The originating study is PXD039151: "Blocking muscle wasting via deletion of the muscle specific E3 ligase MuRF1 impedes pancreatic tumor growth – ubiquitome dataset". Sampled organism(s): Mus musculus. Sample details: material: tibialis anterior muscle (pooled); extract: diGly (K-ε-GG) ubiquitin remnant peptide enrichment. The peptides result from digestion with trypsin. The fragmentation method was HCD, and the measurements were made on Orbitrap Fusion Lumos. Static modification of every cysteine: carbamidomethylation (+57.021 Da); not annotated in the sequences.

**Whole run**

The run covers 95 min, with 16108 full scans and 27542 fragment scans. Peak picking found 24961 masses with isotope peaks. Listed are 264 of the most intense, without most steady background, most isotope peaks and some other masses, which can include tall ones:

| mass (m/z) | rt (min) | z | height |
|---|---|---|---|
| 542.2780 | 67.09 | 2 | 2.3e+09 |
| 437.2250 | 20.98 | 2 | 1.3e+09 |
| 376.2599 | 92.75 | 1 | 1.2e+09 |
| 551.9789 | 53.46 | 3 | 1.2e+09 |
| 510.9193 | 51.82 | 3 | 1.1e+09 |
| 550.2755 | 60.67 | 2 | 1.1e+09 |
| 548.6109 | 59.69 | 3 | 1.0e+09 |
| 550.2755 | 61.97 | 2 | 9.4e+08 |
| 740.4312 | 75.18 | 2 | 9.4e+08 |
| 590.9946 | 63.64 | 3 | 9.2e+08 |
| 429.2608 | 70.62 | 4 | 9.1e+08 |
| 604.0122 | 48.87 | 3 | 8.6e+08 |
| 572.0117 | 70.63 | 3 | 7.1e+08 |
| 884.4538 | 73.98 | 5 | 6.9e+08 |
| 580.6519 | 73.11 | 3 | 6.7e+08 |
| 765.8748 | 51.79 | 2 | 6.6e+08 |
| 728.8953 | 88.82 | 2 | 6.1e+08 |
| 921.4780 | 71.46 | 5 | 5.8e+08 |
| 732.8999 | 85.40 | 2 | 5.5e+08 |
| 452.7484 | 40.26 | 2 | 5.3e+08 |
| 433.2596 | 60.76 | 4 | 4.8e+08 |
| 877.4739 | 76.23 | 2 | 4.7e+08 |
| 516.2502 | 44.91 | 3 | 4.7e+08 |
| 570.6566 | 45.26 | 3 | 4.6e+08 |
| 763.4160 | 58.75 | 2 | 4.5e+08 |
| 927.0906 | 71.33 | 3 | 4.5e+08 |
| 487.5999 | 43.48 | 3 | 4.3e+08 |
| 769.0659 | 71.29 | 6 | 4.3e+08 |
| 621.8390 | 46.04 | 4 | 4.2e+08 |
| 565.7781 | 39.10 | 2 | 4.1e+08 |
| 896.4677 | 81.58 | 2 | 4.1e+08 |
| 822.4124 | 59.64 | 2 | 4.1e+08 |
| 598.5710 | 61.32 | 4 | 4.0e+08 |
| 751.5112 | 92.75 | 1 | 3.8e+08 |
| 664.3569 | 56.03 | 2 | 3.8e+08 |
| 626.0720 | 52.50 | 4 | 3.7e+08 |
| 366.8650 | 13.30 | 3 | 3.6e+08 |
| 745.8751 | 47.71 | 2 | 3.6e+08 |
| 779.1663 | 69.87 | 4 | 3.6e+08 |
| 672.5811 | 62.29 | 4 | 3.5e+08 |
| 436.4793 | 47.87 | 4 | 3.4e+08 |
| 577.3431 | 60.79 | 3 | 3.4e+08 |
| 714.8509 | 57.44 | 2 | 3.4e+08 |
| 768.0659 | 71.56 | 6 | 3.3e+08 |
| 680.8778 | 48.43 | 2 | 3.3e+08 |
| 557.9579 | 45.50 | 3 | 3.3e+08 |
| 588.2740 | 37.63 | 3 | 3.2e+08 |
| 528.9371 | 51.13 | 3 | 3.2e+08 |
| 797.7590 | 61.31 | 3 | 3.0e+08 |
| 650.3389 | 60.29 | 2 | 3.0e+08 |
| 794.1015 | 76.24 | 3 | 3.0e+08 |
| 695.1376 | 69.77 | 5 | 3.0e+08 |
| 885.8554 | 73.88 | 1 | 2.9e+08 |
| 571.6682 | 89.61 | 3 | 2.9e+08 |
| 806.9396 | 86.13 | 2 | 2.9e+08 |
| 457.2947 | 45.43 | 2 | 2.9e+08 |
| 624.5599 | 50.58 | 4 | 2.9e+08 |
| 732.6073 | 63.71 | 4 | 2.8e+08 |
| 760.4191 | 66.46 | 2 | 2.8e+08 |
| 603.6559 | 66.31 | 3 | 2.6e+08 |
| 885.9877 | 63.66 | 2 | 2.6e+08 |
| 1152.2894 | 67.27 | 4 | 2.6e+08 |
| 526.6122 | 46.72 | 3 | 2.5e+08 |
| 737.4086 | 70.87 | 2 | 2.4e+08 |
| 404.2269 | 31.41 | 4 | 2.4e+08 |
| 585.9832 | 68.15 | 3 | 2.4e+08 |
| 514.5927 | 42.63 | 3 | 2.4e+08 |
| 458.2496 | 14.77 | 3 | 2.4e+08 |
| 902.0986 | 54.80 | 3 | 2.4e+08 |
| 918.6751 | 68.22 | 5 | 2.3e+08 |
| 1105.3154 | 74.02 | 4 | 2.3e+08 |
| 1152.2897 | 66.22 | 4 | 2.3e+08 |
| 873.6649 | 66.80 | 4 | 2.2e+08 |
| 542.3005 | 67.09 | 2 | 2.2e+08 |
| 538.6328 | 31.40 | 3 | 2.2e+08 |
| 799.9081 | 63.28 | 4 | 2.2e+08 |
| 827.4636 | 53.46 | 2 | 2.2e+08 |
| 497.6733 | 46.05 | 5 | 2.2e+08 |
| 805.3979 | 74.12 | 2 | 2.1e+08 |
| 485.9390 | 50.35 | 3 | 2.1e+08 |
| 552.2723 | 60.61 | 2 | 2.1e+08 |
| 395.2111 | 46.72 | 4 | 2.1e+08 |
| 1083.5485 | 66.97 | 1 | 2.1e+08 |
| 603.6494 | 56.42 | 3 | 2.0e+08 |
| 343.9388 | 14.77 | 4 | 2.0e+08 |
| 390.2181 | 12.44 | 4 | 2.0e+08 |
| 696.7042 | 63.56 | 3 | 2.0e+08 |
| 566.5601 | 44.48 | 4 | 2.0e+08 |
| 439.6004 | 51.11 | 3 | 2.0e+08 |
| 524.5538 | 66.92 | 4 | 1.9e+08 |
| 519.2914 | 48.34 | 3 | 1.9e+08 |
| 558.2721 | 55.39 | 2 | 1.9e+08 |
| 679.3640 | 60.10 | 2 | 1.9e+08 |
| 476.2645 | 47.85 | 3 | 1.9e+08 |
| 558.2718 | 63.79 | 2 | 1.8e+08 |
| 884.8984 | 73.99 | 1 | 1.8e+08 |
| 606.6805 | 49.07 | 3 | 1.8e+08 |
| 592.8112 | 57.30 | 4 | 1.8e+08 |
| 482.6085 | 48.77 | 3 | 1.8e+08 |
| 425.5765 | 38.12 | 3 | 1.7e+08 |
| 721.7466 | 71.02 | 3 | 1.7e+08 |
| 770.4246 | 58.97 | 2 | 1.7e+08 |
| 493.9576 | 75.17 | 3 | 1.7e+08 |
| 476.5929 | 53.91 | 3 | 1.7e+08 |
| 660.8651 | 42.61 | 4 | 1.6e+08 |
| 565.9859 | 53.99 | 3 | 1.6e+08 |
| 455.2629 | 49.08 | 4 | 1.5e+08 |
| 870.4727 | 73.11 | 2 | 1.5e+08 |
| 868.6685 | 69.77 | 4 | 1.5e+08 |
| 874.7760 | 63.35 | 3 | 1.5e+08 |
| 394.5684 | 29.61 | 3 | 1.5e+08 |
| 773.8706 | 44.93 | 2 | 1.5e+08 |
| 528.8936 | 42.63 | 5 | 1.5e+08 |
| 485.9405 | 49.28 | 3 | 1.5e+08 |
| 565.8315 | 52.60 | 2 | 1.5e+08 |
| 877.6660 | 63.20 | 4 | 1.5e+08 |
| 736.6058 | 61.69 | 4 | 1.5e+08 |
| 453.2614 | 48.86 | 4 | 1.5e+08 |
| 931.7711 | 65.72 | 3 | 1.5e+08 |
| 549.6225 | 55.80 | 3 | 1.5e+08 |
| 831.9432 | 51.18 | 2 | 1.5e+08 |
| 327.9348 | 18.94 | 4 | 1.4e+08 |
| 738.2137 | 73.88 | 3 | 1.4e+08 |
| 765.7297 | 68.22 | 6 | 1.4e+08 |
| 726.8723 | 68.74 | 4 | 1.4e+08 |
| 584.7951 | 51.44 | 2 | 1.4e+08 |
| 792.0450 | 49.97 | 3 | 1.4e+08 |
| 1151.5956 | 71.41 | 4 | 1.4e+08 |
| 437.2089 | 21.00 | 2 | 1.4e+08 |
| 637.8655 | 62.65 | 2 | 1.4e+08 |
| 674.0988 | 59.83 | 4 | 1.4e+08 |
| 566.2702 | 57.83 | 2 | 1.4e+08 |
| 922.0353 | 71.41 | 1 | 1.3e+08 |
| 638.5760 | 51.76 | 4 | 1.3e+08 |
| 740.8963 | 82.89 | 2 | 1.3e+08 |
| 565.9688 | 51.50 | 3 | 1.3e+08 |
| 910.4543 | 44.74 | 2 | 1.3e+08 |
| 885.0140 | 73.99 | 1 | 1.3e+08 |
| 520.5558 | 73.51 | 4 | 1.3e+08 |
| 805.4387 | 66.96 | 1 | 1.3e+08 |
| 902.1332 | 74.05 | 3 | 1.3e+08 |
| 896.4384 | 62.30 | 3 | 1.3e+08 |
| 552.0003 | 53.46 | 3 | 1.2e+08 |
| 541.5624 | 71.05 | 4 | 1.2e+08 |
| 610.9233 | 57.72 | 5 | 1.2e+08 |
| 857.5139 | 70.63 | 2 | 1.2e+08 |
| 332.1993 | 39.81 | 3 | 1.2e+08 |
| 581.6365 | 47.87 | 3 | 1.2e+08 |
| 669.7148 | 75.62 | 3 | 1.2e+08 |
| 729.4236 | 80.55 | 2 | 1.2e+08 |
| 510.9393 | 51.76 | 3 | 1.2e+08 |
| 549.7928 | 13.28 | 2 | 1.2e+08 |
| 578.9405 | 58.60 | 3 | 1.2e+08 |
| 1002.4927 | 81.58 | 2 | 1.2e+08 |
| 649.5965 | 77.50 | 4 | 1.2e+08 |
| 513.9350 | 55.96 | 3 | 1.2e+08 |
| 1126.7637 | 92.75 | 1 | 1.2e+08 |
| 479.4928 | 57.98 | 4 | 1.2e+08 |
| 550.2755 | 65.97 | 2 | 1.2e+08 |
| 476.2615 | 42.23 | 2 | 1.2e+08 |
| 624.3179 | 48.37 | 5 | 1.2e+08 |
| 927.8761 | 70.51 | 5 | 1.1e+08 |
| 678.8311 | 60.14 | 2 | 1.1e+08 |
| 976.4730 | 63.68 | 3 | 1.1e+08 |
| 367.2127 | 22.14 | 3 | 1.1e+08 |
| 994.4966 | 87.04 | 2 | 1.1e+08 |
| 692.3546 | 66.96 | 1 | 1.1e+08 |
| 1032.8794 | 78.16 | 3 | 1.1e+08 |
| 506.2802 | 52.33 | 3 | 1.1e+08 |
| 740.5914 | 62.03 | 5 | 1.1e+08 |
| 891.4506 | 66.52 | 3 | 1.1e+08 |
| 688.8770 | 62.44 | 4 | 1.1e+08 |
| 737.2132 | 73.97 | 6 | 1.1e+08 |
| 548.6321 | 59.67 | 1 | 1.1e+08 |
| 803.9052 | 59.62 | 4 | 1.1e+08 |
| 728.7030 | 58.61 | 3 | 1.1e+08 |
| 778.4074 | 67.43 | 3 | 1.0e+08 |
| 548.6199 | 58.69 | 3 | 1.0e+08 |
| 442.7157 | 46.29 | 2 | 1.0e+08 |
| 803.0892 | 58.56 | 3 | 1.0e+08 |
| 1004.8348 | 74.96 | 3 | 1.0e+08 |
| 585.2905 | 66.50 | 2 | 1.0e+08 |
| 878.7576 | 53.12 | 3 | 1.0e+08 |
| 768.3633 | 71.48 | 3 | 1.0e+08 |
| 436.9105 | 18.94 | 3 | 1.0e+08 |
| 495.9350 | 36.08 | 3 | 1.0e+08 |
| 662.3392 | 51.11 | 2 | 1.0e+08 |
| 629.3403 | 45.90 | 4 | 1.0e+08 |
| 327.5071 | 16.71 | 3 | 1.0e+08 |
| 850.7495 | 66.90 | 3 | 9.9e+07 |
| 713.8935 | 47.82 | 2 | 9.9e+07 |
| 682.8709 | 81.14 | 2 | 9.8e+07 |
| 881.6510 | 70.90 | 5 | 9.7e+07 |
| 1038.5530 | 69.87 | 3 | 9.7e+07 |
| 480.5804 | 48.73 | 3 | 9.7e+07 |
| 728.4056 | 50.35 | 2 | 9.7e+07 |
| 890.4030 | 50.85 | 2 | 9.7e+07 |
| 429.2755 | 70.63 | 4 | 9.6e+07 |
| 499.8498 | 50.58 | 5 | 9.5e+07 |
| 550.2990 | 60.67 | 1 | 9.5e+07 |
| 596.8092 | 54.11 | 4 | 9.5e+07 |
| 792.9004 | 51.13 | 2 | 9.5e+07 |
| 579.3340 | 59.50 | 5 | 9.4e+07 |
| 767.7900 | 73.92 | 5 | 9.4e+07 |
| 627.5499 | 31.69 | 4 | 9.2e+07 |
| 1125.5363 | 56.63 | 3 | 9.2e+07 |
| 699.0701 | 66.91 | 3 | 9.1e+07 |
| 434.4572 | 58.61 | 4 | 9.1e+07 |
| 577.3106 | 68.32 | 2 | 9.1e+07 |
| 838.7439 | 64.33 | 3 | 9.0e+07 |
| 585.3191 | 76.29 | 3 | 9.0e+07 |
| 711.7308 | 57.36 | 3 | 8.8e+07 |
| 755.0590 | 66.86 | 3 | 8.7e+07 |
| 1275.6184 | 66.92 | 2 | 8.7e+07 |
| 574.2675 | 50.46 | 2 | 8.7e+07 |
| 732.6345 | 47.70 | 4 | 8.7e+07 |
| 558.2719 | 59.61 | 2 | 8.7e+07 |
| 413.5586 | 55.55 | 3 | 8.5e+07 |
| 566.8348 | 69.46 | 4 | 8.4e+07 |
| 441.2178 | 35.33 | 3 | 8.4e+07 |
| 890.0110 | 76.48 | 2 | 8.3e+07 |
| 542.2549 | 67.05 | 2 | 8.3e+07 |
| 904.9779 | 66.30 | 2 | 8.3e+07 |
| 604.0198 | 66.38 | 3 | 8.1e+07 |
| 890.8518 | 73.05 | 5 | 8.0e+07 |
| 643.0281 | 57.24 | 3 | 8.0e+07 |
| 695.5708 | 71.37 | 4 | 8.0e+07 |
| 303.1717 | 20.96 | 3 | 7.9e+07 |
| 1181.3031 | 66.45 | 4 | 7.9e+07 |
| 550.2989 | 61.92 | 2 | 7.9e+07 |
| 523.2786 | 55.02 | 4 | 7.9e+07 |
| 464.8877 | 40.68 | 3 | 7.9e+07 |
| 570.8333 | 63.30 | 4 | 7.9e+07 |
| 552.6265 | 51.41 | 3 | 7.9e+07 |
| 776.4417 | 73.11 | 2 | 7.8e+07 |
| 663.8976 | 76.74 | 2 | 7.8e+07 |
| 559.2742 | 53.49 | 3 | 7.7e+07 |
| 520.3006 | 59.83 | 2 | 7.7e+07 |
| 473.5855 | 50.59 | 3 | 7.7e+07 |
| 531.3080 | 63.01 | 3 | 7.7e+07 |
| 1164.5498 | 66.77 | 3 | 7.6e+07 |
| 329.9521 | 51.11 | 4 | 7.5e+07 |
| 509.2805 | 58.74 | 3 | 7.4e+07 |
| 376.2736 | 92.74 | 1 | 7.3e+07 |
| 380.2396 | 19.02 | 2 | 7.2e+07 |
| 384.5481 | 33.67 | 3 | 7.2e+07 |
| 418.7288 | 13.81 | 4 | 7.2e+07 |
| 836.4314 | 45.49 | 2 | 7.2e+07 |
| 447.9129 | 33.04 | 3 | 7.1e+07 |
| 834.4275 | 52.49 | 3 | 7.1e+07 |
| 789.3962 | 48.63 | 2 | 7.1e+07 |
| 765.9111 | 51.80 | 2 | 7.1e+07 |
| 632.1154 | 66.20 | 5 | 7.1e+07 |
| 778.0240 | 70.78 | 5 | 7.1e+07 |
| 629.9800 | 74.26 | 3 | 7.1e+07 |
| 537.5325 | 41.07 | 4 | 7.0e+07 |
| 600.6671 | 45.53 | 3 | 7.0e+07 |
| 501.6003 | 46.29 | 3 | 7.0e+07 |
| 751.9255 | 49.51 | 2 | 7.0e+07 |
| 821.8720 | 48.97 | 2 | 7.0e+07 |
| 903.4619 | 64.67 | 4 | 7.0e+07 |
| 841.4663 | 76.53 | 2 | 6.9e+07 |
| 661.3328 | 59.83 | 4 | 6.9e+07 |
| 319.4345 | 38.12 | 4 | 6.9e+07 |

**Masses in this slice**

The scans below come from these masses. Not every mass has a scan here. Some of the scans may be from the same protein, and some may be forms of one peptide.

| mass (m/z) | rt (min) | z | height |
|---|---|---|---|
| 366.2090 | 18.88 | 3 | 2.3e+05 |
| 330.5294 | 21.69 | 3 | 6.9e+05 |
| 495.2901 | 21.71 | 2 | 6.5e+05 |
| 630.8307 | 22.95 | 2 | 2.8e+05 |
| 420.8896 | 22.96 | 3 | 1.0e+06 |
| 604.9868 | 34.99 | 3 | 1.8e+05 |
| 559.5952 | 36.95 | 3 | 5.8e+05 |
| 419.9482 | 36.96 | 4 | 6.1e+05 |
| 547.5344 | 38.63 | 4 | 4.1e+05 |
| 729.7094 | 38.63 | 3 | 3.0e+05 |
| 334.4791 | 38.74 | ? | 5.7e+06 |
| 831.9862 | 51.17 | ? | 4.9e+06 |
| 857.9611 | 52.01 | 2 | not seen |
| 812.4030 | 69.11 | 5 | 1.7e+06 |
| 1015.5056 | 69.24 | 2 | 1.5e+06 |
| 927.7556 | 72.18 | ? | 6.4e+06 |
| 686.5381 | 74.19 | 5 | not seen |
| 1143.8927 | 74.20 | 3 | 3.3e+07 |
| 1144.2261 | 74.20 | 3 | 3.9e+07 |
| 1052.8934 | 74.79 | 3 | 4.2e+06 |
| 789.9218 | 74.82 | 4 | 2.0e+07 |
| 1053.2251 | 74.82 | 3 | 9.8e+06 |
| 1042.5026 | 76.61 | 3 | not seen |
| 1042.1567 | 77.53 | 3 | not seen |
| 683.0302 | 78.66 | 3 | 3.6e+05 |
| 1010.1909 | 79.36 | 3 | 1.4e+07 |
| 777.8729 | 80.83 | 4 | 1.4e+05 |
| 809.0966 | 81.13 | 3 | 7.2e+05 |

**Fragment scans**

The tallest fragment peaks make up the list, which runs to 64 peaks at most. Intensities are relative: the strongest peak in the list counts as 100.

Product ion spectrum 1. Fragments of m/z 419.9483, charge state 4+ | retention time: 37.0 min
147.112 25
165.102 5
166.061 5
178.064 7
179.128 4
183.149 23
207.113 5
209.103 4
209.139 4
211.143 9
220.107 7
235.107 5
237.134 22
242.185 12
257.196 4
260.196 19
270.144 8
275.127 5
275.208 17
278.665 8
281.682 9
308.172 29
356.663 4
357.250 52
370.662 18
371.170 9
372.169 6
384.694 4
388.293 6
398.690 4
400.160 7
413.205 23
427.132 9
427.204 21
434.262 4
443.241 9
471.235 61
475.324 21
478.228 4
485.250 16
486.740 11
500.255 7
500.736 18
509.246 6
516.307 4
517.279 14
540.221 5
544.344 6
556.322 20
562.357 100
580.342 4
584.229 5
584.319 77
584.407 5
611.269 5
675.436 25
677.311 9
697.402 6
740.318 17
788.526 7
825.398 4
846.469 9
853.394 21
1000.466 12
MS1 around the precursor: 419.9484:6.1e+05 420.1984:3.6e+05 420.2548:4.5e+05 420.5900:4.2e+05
Putative peptide: AK(gg)CHEIFCCPLK
Estimated confidence: secure, 99%
Peak labels: 357.250 (y3), 147.112 (y1), 427.204 (b6^2), 853.394 (b6), 260.196 (y2), 500.736 (b7^2), 370.662 (b5^2), 740.318 (b5), 517.279 (y4), 1000.466 (b7), 242.185 (y2-18), 677.311 (y5), 500.255 (y4-17), 611.269 (b4), 540.221 (internal CHEI), 825.398 (a6), 179.128 (y3^2)
Further peaks fit a co-eluting peptide: VHAYIISSLKK/3 at m/z 420.25, with 237.134 (b2), 275.208 (y2), 308.172 (b3), 388.293 (y3), 471.235 (b4), 475.324 (y4), 562.357 (y5), 584.319 (b5), 675.436 (y6), 697.402 (b6), 788.526 (y7)

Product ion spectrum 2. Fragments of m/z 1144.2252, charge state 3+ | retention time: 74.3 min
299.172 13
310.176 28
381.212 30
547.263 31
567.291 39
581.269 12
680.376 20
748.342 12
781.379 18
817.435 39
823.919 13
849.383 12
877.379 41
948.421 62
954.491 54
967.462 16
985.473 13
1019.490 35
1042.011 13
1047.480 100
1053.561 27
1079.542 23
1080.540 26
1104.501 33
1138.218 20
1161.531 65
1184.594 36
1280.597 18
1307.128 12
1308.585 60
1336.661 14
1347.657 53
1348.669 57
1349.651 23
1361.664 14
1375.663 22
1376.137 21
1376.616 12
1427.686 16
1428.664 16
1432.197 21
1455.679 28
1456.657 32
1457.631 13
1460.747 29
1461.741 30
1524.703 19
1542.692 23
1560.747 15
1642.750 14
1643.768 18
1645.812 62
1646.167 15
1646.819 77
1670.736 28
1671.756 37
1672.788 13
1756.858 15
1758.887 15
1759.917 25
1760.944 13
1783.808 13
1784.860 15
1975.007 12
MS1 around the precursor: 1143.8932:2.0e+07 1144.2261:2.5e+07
Putative peptide: FRQDSNEAVGGFFSQIGQ(deam)LYMVHHLWAYK picked at isotope +1
Estimated confidence: uncertain, 45%
Next best: FRQDSNEAVGGFFSQIGQLYMVHHLWAYK picked at isotope +2 - outside chance, 30%; FRQDSNEAVGGFFSQ(deam)IGQLYMVHHLWAYK picked at isotope +1 - outside chance, 10%
A deamidated peptide is hard to tell from a heavier isotope of the unmodified one.
Peak labels (top candidate): 1047.480 (b9), 1646.819 (y13), 1161.531 (b11), 948.421 (b8), 1308.585 (b12), 1348.669 (y10 iso1), 954.491 (y7), 1347.657 (y10), 877.379 (b7), 817.435 (y6), 567.291 (y4), 1184.594 (y9), 1019.490 (a9), 1104.501 (b10), 547.263 (b4), 1461.741 (y11 iso1), 381.212 (y3), 1460.747 (y11), 1455.679 (b13), 1670.736 (b15), 310.176 (y2), 1053.561 (y8), 1759.917 (y14), 1542.692 (b14), 1375.663 (b24^2), 1432.197 (b25^2), 680.376 (y5), 1138.218 (precursor-17^3), 1524.703 (b14-18), 1280.597 (a12), 1643.768 (a15 iso1), 1560.747 (b27^2), 1642.750 (a15), 1042.011 (b19^2), 1783.808 (b16), 299.172 (internal QIG), 985.473 (b18^2), 823.919 (y13^2), 1307.128 (b23^2), 748.342 (b6), 581.269 (b11^2), 849.383 (a7), 1975.007 (y16)

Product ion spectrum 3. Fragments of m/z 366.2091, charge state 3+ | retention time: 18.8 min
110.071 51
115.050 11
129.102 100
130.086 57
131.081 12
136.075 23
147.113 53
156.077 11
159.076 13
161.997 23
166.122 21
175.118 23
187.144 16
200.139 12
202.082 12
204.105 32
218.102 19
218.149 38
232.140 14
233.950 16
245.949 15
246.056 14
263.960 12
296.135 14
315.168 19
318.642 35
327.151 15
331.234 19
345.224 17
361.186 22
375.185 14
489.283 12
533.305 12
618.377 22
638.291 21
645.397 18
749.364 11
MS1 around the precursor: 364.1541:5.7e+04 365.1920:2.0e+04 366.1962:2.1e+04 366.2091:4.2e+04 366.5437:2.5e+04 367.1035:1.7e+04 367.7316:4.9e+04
Putative peptide: KDAHSNLLAK
Estimated confidence: secure, 99%
Peak labels: 129.102 (y1-18), 130.086 (y1-17), 147.113 (y1), 110.071 (immonium H), 218.149 (y2), 318.642 (b6-17^2), 166.122 (y3^2), 331.234 (y3), 218.102 (b4-17^2), 315.168 (b3), 645.397 (y6), 327.151 (b6^2), 375.185 (b7-17^2), 296.135 (internal AHS), 202.082 (internal SN), 200.139 (y2-18), 749.364 (b7-17)

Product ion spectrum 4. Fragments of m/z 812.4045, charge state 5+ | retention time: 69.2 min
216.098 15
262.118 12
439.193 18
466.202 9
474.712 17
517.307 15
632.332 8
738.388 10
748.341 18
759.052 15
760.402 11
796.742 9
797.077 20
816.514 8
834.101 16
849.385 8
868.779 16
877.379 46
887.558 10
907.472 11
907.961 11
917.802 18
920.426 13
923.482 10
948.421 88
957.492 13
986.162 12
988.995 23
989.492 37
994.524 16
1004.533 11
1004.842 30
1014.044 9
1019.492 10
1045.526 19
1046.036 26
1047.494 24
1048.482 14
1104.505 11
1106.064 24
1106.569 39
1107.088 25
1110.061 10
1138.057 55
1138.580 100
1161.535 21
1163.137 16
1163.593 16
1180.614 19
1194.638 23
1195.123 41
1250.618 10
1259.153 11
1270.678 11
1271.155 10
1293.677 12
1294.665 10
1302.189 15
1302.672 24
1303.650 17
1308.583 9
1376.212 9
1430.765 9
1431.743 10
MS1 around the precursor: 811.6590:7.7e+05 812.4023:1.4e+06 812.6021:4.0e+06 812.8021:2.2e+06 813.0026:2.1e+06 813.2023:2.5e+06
Putative peptide: FRQDSNEAVGGFFSQIGQLYM(ox)VHHLWAYKDLQTR
Estimated confidence: secure, 99%
Peak labels: 948.421 (b8), 1138.057 (y18^2), 877.379 (b7), 989.492 (y15^2 iso1), 1046.036 (y16^2 iso1), 1047.494 (b9), 988.995 (y15^2), 1194.638 (y19^2), 1161.535 (b11), 797.077 (y19^3 iso1), 1045.526 (y16^2), 1180.614 (y9), 748.341 (b6), 439.193 (b7^2), 474.712 (b8^2), 1163.593 (y9-17), 994.524 (y8), 517.307 (y4), 759.052 (y18^3), 216.098 (internal SQ), 920.426 (a8), 262.118 (internal GGF), 1293.677 (y10), 907.472 (y14^2), 1104.505 (b10), 1019.492 (a9), 923.482 (y7), 796.742 (y19^3), 1430.765 (y11), 1308.583 (b12), 466.202 (b8-17^2), 632.332 (y5), 849.385 (a7)

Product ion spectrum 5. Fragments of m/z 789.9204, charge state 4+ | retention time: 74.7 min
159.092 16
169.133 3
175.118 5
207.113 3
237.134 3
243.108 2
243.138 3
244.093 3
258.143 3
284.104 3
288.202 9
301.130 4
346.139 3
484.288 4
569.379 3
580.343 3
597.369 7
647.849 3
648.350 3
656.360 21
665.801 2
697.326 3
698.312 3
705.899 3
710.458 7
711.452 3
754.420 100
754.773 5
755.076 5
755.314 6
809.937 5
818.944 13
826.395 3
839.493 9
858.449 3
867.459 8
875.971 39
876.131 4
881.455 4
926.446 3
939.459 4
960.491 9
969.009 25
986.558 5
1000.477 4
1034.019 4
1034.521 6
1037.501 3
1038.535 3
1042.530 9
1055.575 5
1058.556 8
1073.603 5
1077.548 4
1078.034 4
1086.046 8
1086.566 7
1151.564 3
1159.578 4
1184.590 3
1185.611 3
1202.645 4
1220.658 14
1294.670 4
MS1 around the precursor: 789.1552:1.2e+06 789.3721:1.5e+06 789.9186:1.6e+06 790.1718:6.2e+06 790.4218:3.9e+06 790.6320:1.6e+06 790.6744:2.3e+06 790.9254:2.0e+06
Putative peptide: KNQLLLEFSFWNEPVPRPGPNIYELR
Estimated confidence: secure, 99%
Peak labels: 754.420 (y13^2), 875.971 (y15^2), 969.009 (y16^2), 656.360 (y11^2), 159.092 (immonium W), 1220.658 (b10), 818.944 (y14^2), 839.493 (b7), 960.491 (y16-17^2), 288.202 (y2), 1042.530 (y17^2), 1086.046 (y18^2), 867.459 (y15-17^2), 1058.556 (y9), 597.369 (b5), 710.458 (b6), 1034.521 (y17-17^2 iso1), 1055.575 (b9-18), 1073.603 (b9), 986.558 (b8), 175.118 (y1), 809.937 (y14-18^2), 1294.670 (y11-17), 301.130 (internal WN), 1077.548 (y18-17^2), 1202.645 (b10-18), 1034.019 (y17-17^2), 1159.578 (y19^2), 484.288 (b4), 705.899 (y12^2), 244.093 (internal NE), 648.350 (y11-17^2 iso1), 580.343 (b5-17), 569.379 (a5), 647.849 (y11-17^2), 243.108 (internal NQ)

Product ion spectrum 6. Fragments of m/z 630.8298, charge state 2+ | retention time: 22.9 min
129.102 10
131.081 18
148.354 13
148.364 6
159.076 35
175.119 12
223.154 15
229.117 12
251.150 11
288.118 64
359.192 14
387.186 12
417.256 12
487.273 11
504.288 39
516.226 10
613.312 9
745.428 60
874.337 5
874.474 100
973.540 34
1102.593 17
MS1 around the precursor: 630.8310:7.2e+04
Putative peptide: SAEVELQSK(gg)R
Estimated confidence: secure, 99%
Peak labels: 874.474 (y6), 288.118 (b3), 745.428 (y5), 504.288 (y3), 159.076 (b2), 973.540 (y7), 131.081 (a2), 359.192 (a4), 229.117 (internal EV), 387.186 (b4), 417.256 (y2), 175.119 (y1), 487.273 (y7^2), 516.226 (b5)

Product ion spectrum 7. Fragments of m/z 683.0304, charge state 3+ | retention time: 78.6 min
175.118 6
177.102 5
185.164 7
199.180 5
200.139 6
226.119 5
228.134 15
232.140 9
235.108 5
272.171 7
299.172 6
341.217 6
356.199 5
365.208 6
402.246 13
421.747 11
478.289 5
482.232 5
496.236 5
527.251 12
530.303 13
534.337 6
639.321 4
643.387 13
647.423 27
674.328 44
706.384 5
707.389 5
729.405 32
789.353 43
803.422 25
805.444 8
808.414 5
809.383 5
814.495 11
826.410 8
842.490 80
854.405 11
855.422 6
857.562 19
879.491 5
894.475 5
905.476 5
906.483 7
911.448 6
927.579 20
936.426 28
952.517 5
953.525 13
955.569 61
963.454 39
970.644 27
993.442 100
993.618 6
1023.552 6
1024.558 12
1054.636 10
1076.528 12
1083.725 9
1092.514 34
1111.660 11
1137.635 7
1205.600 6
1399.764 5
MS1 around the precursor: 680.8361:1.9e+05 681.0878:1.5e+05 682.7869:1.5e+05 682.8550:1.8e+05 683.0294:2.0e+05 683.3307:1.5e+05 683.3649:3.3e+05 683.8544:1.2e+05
Putative peptide: RPFGISALIVGFDFD(-h2o)GTPR
Estimated confidence: uncertain, 50%
Next best: RPFGISALIVGFDFDGT(-h2o)PR - outside chance, 35%
The doubt is over which residue is modified.
Peak labels (top candidate): 993.442 (y9), 842.490 (b8), 955.569 (b9), 674.328 (y6), 789.353 (y7), 1092.514 (y10), 729.405 (b7), 936.426 (y8), 927.579 (a9), 527.251 (y5), 1111.660 (b11), 814.495 (a8), 421.747 (b8^2), 1054.636 (b10), 272.171 (y2), 365.208 (b7^2), 1205.600 (y11), 175.118 (y1), 478.289 (b9^2), 356.199 (y3-17)

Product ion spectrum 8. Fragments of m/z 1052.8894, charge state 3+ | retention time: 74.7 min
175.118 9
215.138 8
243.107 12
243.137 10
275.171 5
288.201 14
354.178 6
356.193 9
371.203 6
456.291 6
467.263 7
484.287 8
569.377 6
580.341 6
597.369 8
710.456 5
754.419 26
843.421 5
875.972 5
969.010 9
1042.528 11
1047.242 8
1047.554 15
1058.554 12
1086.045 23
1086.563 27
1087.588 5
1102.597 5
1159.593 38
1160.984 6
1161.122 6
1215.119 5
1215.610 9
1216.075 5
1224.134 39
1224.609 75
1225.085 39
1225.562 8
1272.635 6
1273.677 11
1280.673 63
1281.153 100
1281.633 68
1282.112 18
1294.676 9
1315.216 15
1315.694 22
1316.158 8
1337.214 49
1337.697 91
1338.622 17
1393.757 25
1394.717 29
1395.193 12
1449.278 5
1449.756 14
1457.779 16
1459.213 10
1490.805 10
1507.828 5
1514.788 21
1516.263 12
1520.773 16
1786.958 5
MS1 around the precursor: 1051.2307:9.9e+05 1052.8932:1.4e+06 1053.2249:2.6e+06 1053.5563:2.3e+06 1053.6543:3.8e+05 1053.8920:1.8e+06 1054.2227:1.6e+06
Same neutral mass as scan 5, in a different charge state and at about the same time. The peaks in common include scan 5's y2, y9, y13^2, y15^2, y16^2, y17^2, y18^2 and y19^2.
Putative peptide: KNQLLLEFSFWNEPVPRPGPNIYELR
Estimated confidence: secure, 99%
Peak labels: 1280.673 (y21^2), 1337.214 (y22^2), 1224.134 (y20^2), 1159.593 (y19^2), 754.419 (y13^2), 1393.757 (y23^2), 1086.045 (y18^2), 1514.788 (y25^2), 1457.779 (y24^2), 1520.773 (b12), 288.201 (y2), 243.107 (internal NQ), 1058.554 (y9), 1042.528 (y17^2), 1490.805 (y13-17), 1215.610 (y20-17^2), 175.118 (y1), 969.010 (y16^2), 1294.676 (y11-17), 356.193 (internal NQL), 597.369 (b5), 484.287 (b4), 467.263 (b4-17), 456.291 (a4), 371.203 (b3), 580.341 (b5-17), 354.178 (b3-17), 569.377 (a5), 1449.278 (y24-17^2), 875.972 (y15^2), 710.456 (b6), 1215.119 (y20-18^2), 1507.828 (y13)

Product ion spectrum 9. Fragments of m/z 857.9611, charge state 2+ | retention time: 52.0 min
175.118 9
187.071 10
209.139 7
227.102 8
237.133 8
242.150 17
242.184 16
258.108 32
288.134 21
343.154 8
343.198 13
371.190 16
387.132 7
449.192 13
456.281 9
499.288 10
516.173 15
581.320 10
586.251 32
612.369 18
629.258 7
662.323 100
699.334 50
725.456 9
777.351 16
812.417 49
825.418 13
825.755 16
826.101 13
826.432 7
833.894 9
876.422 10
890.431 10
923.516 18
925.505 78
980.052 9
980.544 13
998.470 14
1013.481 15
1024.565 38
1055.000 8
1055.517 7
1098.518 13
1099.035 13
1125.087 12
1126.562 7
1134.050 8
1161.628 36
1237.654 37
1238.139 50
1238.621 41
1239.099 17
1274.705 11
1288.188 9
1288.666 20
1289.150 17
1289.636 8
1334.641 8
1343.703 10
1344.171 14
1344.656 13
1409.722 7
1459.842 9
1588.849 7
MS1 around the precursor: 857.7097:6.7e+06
Putative peptide: unknown
Some peaks fit a peptide that may have been co-isolated: LKGEALLQTPECEIKEEGKIHVLILHNCR/4 at m/z 857.71, with 175.118 (y1), 242.184 (b2), 449.192 (y3), 499.288 (b5), 586.251 (y4), 612.369 (b6), 699.334 (y5), 725.456 (b7), 812.417 (y6), 925.505 (y7), 1024.565 (y8), 1161.628 (y9)

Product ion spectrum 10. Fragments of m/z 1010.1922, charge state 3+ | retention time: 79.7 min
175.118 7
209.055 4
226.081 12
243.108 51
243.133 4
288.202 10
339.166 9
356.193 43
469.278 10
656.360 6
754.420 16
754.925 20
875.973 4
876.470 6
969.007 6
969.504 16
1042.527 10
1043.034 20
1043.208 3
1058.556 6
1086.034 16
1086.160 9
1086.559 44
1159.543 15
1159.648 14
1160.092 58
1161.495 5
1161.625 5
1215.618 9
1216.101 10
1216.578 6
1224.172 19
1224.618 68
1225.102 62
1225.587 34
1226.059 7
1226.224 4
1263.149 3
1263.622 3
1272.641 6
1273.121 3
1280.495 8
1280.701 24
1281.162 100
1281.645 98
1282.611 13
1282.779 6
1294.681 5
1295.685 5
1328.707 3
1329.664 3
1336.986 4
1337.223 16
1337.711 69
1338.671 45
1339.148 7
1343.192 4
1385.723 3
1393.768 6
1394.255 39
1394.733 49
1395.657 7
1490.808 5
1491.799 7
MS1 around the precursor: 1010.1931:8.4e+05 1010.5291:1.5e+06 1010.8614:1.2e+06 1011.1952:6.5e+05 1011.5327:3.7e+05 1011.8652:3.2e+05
Compared with scan 8, the neutral mass is about 128.09 Da lighter. Shared peaks include that scan's y1, y2, y9, y13^2, y15^2, y16^2, y17^2 and y18^2. Moved by the same mass: that scan's b3 to 243.108 (b2 here), b4 to 356.193 (b3 here), b5 to 469.278 (b4 here).
Putative peptide: NQLLLEFSFWNEPVPRPGPNIYELR
Estimated confidence: secure, 99%
Peak labels: 1160.092 (b20-17^2), 243.108 (b2), 356.193 (b3), 754.925 (y13^2 iso1), 1043.034 (y17^2 iso1), 1086.034 (y18^2), 754.420 (y13^2), 226.081 (b2-17), 469.278 (b4), 288.202 (y2), 1042.527 (y17^2), 339.166 (b3-17), 1215.618 (y20-17^2), 175.118 (y1), 1491.799 (y13-17 iso1), 1058.556 (y9), 1393.768 (y12-17), 876.470 (y15^2 iso1), 969.007 (y16^2), 656.360 (y11^2), 1295.685 (y11-17 iso1), 1294.681 (y11-17), 1490.808 (y13-17), 875.973 (y15^2), 1328.707 (y22-17^2)

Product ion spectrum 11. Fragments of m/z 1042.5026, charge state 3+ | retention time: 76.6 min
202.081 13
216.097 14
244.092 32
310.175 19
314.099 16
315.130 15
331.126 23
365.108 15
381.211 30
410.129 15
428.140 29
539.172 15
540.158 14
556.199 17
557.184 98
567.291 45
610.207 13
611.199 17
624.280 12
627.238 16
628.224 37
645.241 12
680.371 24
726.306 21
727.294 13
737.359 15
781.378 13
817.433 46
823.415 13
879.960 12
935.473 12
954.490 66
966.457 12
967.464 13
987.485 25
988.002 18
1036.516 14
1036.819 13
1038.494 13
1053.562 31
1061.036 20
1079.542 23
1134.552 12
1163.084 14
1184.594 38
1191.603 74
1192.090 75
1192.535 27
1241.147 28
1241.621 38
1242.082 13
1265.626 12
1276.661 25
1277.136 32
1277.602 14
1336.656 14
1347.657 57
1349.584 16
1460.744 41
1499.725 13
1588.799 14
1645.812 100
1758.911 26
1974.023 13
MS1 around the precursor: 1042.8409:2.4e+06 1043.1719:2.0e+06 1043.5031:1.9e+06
Putative peptide: QDSNEAVGGFFSQIGQLYMVHHLWAYK
Estimated confidence: secure, 99%
Peak labels: 1645.812 (y13), 557.184 (b5-17), 1191.603 (y20^2), 954.490 (y7), 1347.657 (y10), 817.433 (y6), 567.291 (y4), 1460.744 (y11), 1184.594 (y9), 628.224 (b6-17), 244.092 (b2), 1053.562 (y8), 381.211 (y3), 428.140 (b4-17), 1758.911 (y14), 1276.661 (y22^2), 680.371 (y5), 331.126 (b3), 726.306 (b7-18), 1061.036 (y17^2), 310.175 (y2), 556.199 (b5-18), 1349.584 (b13-18), 627.238 (b6-18), 314.099 (b3-17), 315.130 (internal NEA), 1588.799 (y12), 1163.084 (y19^2), 216.097 (a2), 823.415 (y13^2), 727.294 (b7-17), 1974.023 (y16), 202.081 (internal SN), 1036.819 (precursor-17^3), 879.960 (y14^2), 935.473 (y15-17^2), 645.241 (b6)

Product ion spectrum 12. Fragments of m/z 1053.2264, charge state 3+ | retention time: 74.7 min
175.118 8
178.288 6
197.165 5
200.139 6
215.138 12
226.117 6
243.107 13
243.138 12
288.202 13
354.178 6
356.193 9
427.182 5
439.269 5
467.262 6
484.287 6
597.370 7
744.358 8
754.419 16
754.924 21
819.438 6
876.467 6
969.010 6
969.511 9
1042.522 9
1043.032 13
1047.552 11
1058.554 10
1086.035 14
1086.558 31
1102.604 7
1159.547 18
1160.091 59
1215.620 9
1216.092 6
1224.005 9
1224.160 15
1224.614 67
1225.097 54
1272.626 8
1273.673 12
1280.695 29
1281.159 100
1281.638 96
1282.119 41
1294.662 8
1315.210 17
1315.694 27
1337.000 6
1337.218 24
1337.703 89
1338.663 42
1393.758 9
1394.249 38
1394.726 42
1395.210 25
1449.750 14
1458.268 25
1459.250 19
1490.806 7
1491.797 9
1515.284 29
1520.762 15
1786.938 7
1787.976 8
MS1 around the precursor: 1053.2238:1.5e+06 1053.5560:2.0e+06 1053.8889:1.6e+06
Relative to scan 5, this peptide measures about 1.00 Da heavier. Recurring here: scan 5's b4, b5, y1 and y2. Shifted by that mass, divided by the ion's charge: scan 5's y13^2 to 754.924, y14^2 to 819.438, y15^2 to 876.467, y16^2 to 969.511, y17^2 to 1043.032.
Putative peptide: KNQLLLEFSFWNEPVPRPGPN(deam)IYELR
Estimated confidence: favoured, 70%
Next best: KNQLLLEFSFWN(deam)EPVPRPGPNIYELR - outside chance, 10%
The doubt is over which residue is modified.
Peak labels (top candidate): 1281.159 (y21^2), 1337.703 (y22^2), 1224.614 (y20^2), 1160.091 (y19^2), 1394.726 (y12-17), 1394.249 (y23^2), 1086.558 (y18^2), 1280.695 (b22-18^2), 1515.284 (y25^2), 1458.268 (y24^2), 754.924 (y13^2), 1520.762 (b12), 1224.160 (b21-18^2), 1449.750 (y24-17^2), 1043.032 (y17^2), 288.202 (y2), 243.138 (internal LE), 215.138 (internal LE-28), 1047.552 (precursor-17^3), 356.193 (internal NQL), 1393.758 (y12-18), 1042.522 (y9-17), 969.511 (y16^2), 1215.620 (y20-18^2), 1491.797 (y13-17), 175.118 (y1), 1272.626 (y21-17^2), 1490.806 (y13-18), 597.370 (b5), 354.178 (b3-17), 876.467 (y15^2), 819.438 (y14^2), 467.262 (b4-17), 1216.092 (y20-17^2), 484.287 (b4), 226.117 (b2-17)

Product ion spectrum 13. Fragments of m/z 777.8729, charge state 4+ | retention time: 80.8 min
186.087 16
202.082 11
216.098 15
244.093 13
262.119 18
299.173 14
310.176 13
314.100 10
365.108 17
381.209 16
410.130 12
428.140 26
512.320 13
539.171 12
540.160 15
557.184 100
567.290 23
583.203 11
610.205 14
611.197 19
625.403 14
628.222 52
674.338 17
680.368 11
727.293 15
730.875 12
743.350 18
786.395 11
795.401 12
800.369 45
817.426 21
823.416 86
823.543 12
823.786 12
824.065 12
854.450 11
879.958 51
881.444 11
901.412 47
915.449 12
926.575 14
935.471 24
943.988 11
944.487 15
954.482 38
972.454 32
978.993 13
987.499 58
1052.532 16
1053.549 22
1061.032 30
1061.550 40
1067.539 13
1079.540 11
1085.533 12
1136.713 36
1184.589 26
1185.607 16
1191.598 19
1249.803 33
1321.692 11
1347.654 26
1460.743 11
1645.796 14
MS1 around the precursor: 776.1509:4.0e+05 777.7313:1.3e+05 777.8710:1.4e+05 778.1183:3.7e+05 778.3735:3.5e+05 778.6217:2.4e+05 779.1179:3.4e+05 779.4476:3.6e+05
Against scan 11, this peptide measures about 17.02 Da lighter. Shared peaks include scan 11's y8, y9, y10, y11, y13^2, y14^2, y17^2 and y20^2. Moved by the same mass: that scan's b3 to 314.100, b6 to 628.222.
Putative peptide: (pyro)-QDSNEAVGGFFSQIGQLYMVHHLWAYK
Estimated confidence: secure, 99%
Peak labels: 557.184 (b5), 823.416 (y13^2), 987.499 (y16^2), 628.222 (b6), 879.958 (y14^2), 954.482 (y7), 1061.032 (y17^2), 1347.654 (y10), 428.140 (b4), 1184.589 (y9), 935.471 (y15-17^2), 567.290 (y4), 1053.549 (y8), 817.426 (y6), 611.197 (b6-17), 1191.598 (y20^2), 262.119 (internal GGF), 674.338 (y10^2), 186.087 (internal GQ), 1052.532 (y17-17^2), 381.209 (y3), 944.487 (y15^2 iso1), 216.098 (internal SQ), 727.293 (b7), 540.160 (b5-17), 610.205 (b6-18), 299.173 (internal QIG), 310.176 (y2), 978.993 (y16-17^2), 244.093 (internal NE), 410.130 (b4-18), 730.875 (y11^2), 539.171 (b5-18), 1460.743 (y11), 202.082 (internal SN), 786.395 (y12-17^2), 943.988 (y15^2), 680.368 (y5), 314.100 (b3)
Further peaks fit a co-eluting peptide: SLFLLRPVPILLATGGGYAGYR/3 at m/z 778.78, with 800.369 (y8), 901.412 (y9), 926.575 (b8), 972.454 (y10), 1085.533 (y11), 1136.713 (b10), 1249.803 (b11)

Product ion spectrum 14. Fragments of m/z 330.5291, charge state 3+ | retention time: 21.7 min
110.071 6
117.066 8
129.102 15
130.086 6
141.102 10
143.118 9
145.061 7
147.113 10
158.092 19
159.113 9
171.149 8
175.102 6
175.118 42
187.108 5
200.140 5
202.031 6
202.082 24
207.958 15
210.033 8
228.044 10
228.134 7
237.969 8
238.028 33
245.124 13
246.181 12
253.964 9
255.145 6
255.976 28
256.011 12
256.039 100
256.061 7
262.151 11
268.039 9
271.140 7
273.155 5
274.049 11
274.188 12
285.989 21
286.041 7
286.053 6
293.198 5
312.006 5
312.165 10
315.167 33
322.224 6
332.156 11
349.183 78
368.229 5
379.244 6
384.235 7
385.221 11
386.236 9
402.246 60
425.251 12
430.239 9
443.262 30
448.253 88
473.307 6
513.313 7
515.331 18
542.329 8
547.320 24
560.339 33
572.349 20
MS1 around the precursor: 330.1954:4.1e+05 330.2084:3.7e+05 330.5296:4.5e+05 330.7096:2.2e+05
Putative peptide: K(gg)SLVVSSR
Estimated confidence: secure, 99%
Peak labels: 448.253 (y4), 349.183 (y3), 175.118 (y1), 443.262 (b3), 547.320 (y5), 158.092 (y1-17), 245.124 (y2-17), 425.251 (b3-18), 332.156 (y3-17), 262.151 (y2), 312.165 (b2-18), 430.239 (y4-18), 542.329 (b4)

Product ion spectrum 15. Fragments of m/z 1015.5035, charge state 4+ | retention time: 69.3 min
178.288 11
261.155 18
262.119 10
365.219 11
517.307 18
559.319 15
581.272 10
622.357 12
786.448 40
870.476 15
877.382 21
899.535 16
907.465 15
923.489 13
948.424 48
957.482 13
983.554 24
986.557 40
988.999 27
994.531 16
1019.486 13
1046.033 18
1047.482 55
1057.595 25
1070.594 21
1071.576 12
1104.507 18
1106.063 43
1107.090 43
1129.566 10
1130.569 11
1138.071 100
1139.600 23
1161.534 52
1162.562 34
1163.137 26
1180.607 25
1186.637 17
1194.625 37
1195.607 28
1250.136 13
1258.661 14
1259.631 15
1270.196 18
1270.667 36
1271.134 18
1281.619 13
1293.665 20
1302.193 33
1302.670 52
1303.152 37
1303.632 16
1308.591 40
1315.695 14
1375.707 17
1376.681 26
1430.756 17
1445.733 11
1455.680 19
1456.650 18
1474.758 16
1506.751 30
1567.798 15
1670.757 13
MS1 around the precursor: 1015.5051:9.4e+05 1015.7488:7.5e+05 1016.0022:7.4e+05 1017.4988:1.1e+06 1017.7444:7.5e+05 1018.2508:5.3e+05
Putative peptide: FRQDSNEAVGGFFSQIGQLYM(ox)VHHLWAYKDLQTR picked at isotope +1
Estimated confidence: probable, 95%
Peak labels: 1138.071 (y18^2), 1047.482 (b9), 1161.534 (b11), 948.424 (b8), 1308.591 (b12), 1194.625 (y19^2), 988.999 (y15^2), 1180.607 (y9), 877.382 (b7), 1293.665 (y21-17^2), 1455.680 (b13), 1104.507 (b10), 517.307 (y4), 1430.756 (y11), 1375.707 (y22^2), 994.531 (y8), 907.465 (y14^2), 1567.798 (y12), 1258.661 (y20^2), 1670.757 (b15), 923.489 (y7), 1250.136 (y20-17^2), 1019.486 (a9), 581.272 (b11^2), 1129.566 (y18-17^2), 262.119 (internal GGF)

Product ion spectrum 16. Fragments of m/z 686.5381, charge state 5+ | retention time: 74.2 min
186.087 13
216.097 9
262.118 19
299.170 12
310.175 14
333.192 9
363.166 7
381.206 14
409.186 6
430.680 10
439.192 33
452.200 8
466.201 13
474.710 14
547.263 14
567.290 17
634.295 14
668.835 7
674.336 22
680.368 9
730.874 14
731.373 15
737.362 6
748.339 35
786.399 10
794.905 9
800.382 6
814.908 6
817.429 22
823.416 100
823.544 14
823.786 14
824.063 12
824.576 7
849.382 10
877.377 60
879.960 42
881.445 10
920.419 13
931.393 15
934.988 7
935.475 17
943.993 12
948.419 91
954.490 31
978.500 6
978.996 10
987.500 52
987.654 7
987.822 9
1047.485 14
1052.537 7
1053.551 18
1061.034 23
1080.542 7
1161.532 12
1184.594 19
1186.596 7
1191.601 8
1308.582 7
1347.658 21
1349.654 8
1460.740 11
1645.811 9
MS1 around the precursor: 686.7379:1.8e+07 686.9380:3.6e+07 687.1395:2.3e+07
Against scan 11, this peptide measures about 303.17 Da heavier. Recurring here: that scan's y9, y10, y11, y13, y13^2, y14^2, y17^2 and y20^2. Shifted by that mass: scan 11's b2 to 547.263 (b4 here), b3 to 634.295 (b5 here), b6 to 948.419 (b8 here).
Putative peptide: FRQDSNEAVGGFFSQIGQLYMVHHLWAYK
Estimated confidence: secure, 99%
Peak labels: 823.416 (y13^2), 948.419 (b8), 877.377 (b7), 987.500 (y16^2), 879.960 (y14^2), 748.339 (b6), 439.192 (b7^2), 954.490 (y7), 1061.034 (y17^2), 674.336 (y10^2), 817.429 (y6), 1347.658 (y10), 1184.594 (y9), 262.118 (internal GGF), 1053.551 (y8), 567.290 (y4), 935.475 (y15-17^2), 731.373 (y11^2 iso1), 931.393 (b8-17), 730.874 (y11^2), 310.175 (y2), 474.710 (b8^2), 547.263 (b4), 381.206 (y3), 634.295 (b5), 1047.485 (b9), 920.419 (a8), 466.201 (b8-17^2), 186.087 (internal GQ), 1161.532 (b11), 299.170 (internal QIG), 943.993 (y15^2), 1460.740 (y11), 978.996 (y16-17^2), 786.399 (y12-17^2), 430.680 (b7-17^2), 849.382 (a7), 680.368 (y5), 216.097 (internal SQ), 794.905 (y12^2), 1645.811 (y13), 1191.601 (y20^2), 363.166 (internal FSQ), 1308.582 (b12), 1052.537 (y17-17^2), 814.908 (y13-17^2), 409.186 (internal GGFF), 978.500 (y16-18^2)

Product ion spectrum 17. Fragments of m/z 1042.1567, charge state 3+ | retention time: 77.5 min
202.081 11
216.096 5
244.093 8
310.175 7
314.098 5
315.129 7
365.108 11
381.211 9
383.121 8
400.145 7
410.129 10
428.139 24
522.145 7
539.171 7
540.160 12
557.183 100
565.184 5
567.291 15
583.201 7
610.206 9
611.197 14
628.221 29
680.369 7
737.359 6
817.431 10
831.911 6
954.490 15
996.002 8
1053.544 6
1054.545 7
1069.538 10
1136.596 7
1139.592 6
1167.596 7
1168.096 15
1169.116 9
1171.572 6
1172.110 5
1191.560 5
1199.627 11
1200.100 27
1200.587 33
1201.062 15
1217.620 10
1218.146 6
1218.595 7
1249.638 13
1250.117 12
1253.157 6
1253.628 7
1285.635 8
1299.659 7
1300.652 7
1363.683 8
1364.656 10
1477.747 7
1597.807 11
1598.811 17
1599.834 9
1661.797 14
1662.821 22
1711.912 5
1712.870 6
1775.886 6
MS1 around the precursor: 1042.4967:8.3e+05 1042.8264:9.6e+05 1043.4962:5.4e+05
Compared with scan 13, this peptide measures about 15.99 Da heavier. Recurring here: that scan's b6, y2, y3, y4, y5, y6, y7 and y8. Moved by the same mass: scan 13's y9 to 1200.587.
Putative peptide: (pyro)-QDSNEAVGGFFSQIGQLYM(ox)VHHLWAYK
Estimated confidence: secure, 99%
Peak labels: 557.183 (b5), 1200.587 (y9), 628.221 (b6), 428.139 (b4), 954.490 (y7), 567.291 (y4), 611.197 (b6-17), 1661.797 (y13), 540.160 (b5-17), 202.081 (internal SN), 410.129 (b4-18), 817.431 (y6), 610.206 (b6-18), 381.211 (y3), 244.093 (internal NE), 1363.683 (y10), 1300.652 (y10-64 iso1), 680.369 (y5), 1054.545 (y8 iso1), 539.171 (b5-18), 1136.596 (y9-64), 315.129 (internal NEA), 1299.659 (y10-64), 310.175 (y2), 400.145 (a4), 1053.544 (y8), 216.096 (internal SQ), 314.098 (b3)

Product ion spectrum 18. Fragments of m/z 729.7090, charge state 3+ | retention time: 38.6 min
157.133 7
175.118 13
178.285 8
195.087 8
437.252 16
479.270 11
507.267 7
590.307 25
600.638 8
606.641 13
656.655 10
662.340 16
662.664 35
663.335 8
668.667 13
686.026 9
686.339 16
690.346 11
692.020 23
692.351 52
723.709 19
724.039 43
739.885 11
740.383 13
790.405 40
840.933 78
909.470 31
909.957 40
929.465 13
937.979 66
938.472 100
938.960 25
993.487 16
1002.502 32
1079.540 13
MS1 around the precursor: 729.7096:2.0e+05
Putative peptide: LAQGHTTVAELTQREDVYR
Estimated confidence: secure, 99%
Peak labels: 840.933 (y14^2), 937.979 (y16^2), 692.351 (y18^3 iso1), 724.039 (precursor-17^3), 790.405 (y13^2), 909.470 (y15^2), 590.307 (y9^2), 692.020 (y18^3), 723.709 (precursor-18^3), 437.252 (y3), 993.487 (y17-17^2), 175.118 (y1), 929.465 (y16-17^2), 740.383 (y12^2 iso1), 479.270 (a5), 690.346 (y11^2), 739.885 (y12^2), 195.087 (internal GH), 507.267 (b5), 157.133 (a2)

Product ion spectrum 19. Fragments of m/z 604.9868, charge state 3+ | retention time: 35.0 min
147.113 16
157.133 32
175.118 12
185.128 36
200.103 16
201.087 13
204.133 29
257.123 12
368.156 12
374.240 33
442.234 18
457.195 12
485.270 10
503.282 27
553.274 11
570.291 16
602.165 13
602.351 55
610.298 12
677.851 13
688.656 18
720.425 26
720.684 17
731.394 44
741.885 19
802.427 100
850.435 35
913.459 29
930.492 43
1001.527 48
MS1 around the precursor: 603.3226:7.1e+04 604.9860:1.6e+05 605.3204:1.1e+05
Putative peptide: IAEQQK(gg)AQAEVEGLGK
Estimated confidence: secure, 99%
Peak labels: 802.427 (y8), 602.351 (y6), 1001.527 (y10), 731.394 (y7), 930.492 (y9), 185.128 (b2), 850.435 (y15^2), 374.240 (y4), 157.133 (a2), 204.133 (y2), 913.459 (y9-17), 503.282 (y5), 741.885 (y13-17^2), 442.234 (b4), 570.291 (b5), 200.103 (internal AQ), 147.113 (y1), 677.851 (y12-17^2), 201.087 (internal AE), 257.123 (internal QQ), 485.270 (y5-18)

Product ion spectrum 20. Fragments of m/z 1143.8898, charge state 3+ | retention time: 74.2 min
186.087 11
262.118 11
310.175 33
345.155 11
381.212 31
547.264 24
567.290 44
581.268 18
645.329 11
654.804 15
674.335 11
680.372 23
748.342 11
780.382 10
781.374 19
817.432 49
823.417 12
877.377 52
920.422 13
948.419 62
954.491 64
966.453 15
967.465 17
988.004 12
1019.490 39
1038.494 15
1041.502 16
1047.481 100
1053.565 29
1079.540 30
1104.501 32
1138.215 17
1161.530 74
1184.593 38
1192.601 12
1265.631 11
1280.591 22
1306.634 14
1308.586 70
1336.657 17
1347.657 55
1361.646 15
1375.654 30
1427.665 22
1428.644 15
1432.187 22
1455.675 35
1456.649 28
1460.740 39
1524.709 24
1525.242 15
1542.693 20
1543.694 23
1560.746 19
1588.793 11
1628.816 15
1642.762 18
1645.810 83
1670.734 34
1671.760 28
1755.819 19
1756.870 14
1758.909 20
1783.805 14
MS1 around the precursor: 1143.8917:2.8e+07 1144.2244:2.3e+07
Putative peptide: FRQDSNEAVGGFFSQIGQLYMVHHLWAYK picked at isotope +1
Estimated confidence: probable, 90%
Next best: FRQDSNEAVGGFFSQ(deam)IGQLYMVHHLWAYK - outside chance, 10%
A deamidated peptide is hard to tell from a heavier isotope of the unmodified one.
Peak labels (top candidate): 1047.481 (b9), 1645.810 (y13), 1161.530 (b11), 1308.586 (b12), 954.491 (y7), 948.419 (b8), 1347.657 (y10), 877.377 (b7), 817.432 (y6), 567.290 (y4), 1019.490 (a9), 1460.740 (y11), 1184.593 (y9), 1455.675 (b13), 1670.734 (b15), 310.175 (y2), 1104.501 (b10), 381.212 (y3), 1053.565 (y8), 547.264 (b4), 1524.709 (b26^2), 1543.694 (b14 iso1), 680.372 (y5), 1427.665 (a13), 1280.591 (a12), 1758.909 (y14), 1542.693 (b14), 1642.762 (a15), 581.268 (b11^2), 1041.502 (b19^2), 654.804 (b12^2), 1628.816 (y13-17), 1783.805 (b16), 1306.634 (b23^2), 920.422 (a8), 823.417 (y13^2), 262.118 (internal GGF), 748.342 (b6), 1588.793 (y12), 674.335 (y10^2), 186.087 (internal GQ)

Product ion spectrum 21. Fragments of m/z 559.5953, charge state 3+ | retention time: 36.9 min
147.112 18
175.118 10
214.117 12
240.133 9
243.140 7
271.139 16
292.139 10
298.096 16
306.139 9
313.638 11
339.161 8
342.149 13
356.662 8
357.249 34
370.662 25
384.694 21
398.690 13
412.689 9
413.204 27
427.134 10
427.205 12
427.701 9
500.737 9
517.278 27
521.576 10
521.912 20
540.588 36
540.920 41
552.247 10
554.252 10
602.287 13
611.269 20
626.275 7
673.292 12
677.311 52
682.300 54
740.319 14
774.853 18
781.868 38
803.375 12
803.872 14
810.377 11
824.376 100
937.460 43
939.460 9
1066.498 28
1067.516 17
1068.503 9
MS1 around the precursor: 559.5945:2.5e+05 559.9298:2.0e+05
The same neutral mass as scan 1, in a different charge state and at about the same time. Shared peaks include scan 1's b5, b5^2, b6^2, b7^2, y1, y3, y4 and y5.
Putative peptide: AK(gg)CHEIFCCPLK
Estimated confidence: secure, 99%
Peak labels: 824.376 (y6), 682.300 (y10^2), 677.311 (y5), 937.460 (y7), 357.249 (y3), 1066.498 (y8), 517.278 (y4), 370.662 (b5^2), 611.269 (b4), 147.112 (y1), 298.096 (internal CH), 740.319 (b5), 803.872 (y11^2 iso1), 602.287 (y9^2), 427.205 (b6^2), 673.292 (y10-18^2), 803.375 (y11^2), 500.737 (b7^2), 306.139 (b4^2), 412.689 (y6^2), 339.161 (y5^2)

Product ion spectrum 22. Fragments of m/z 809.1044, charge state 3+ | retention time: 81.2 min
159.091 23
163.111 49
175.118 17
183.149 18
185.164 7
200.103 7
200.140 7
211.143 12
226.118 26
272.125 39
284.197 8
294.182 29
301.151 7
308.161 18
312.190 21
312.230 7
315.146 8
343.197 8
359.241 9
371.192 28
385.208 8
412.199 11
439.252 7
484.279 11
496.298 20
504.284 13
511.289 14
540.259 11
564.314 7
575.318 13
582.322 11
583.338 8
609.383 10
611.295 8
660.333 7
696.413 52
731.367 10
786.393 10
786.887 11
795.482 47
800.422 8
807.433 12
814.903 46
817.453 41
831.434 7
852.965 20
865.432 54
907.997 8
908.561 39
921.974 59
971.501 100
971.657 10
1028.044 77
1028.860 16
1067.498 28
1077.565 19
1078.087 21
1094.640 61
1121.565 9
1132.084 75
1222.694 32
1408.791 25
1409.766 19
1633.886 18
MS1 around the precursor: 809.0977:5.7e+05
Putative peptide: (pyro)-QVPLTAQAPQWQWLVSIHAIR
Estimated confidence: probable, 90%
Peak labels: 1094.640 (y9), 696.413 (y6), 795.482 (y7), 817.453 (y13^2), 908.561 (y8), 1222.694 (y10), 294.182 (internal PLT-18), 1408.791 (y11), 159.091 (immonium W), 312.190 (internal PLT), 852.965 (y14^2), 496.298 (y4), 1633.886 (y13), 308.161 (b3), 175.118 (y1), 511.289 (internal PLTAQ), 504.284 (b5-18), 575.318 (b6-18), 582.322 (internal PLTAQA), 412.199 (internal PQW), 609.383 (y5), 359.241 (y3), 907.997 (y15-18^2), 301.151 (internal TAQ)

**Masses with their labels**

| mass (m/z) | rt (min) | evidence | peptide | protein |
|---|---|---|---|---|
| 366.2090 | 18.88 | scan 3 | KDAHSNLLAK | Nipsnap2 |
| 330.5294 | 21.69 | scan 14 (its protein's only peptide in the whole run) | K(gg)SLVVSSR | Coq10a (rests on one peptide) |
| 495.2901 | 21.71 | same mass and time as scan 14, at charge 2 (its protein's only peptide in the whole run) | K(gg)SLVVSSR | Coq10a (rests on one peptide) |
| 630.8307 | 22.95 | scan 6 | SAEVELQSK(gg)R | Plec |
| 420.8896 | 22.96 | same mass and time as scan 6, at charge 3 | SAEVELQSK(gg)R | Plec |
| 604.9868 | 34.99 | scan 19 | IAEQQK(gg)AQAEVEGLGK | Plec |
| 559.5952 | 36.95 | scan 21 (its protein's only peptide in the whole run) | AK(gg)CHEIFCCPLK | Fgf13 (rests on one peptide) |
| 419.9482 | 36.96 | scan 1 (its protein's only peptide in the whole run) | AK(gg)CHEIFCCPLK | Fgf13 (rests on one peptide) |
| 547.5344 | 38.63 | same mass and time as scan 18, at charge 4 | LAQGHTTVAELTQREDVYR | Plec |
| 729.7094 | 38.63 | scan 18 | LAQGHTTVAELTQREDVYR | Plec |
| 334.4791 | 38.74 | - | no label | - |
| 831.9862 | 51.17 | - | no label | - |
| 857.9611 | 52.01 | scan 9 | no label | - |
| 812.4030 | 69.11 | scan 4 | FRQDSNEAVGGFFSQIGQLYM(ox)VHHLWAYKDLQTR | Nipsnap2 |
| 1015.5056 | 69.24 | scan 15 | FRQDSNEAVGGFFSQIGQLYM(ox)VHHLWAYKDLQTR picked at isotope +1 | Nipsnap2 |
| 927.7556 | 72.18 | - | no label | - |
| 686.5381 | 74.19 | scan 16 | FRQDSNEAVGGFFSQIGQLYMVHHLWAYK | Nipsnap2 |
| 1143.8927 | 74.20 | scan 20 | FRQDSNEAVGGFFSQIGQLYMVHHLWAYK picked at isotope +1 | Nipsnap2 |
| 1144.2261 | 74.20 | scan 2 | FRQDSNEAVGGFFSQIGQ(deam)LYMVHHLWAYK picked at isotope +1 (uncertain) | Nipsnap2 |
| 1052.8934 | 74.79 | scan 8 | KNQLLLEFSFWNEPVPRPGPNIYELR | Nipsnap2 |
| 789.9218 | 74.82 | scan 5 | KNQLLLEFSFWNEPVPRPGPNIYELR | Nipsnap2 |
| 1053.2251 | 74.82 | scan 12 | KNQLLLEFSFWNEPVPRPGPN(deam)IYELR (uncertain) | Nipsnap2, if the peptide is right |
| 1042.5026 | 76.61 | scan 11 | QDSNEAVGGFFSQIGQLYMVHHLWAYK | Nipsnap2 |
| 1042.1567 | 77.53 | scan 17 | (pyro)-QDSNEAVGGFFSQIGQLYM(ox)VHHLWAYK | Nipsnap2 |
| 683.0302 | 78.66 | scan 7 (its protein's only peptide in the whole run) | RPFGISALIVGFDFD(-h2o)GTPR (site uncertain) | Psma7 (rests on one peptide) |
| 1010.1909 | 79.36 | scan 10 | NQLLLEFSFWNEPVPRPGPNIYELR | Nipsnap2 |
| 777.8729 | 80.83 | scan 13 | (pyro)-QDSNEAVGGFFSQIGQLYMVHHLWAYK | Nipsnap2 |
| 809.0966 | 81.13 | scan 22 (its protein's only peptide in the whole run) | (pyro)-QVPLTAQAPQWQWLVSIHAIR | Ppm1f (rests on one peptide) |

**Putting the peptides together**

- Scans 2, 3, 4, 5, 8, 10, 11, 13, 15, 16, 17 and 20: 6 peptides of Glioblastoma amplified sequence (Nipsnap2, Q7TMG8). These scans cover residues 53-62, 160-185 and 207-240 of its 281 residues. Scan 12 may belong here too.
- Scans 6, 18 and 19: 3 peptides of Plectin (Plec, Q9QXS1). These scans cover residues 1168-1183, 1718-1727 and 2816-2834 of its 4691 residues.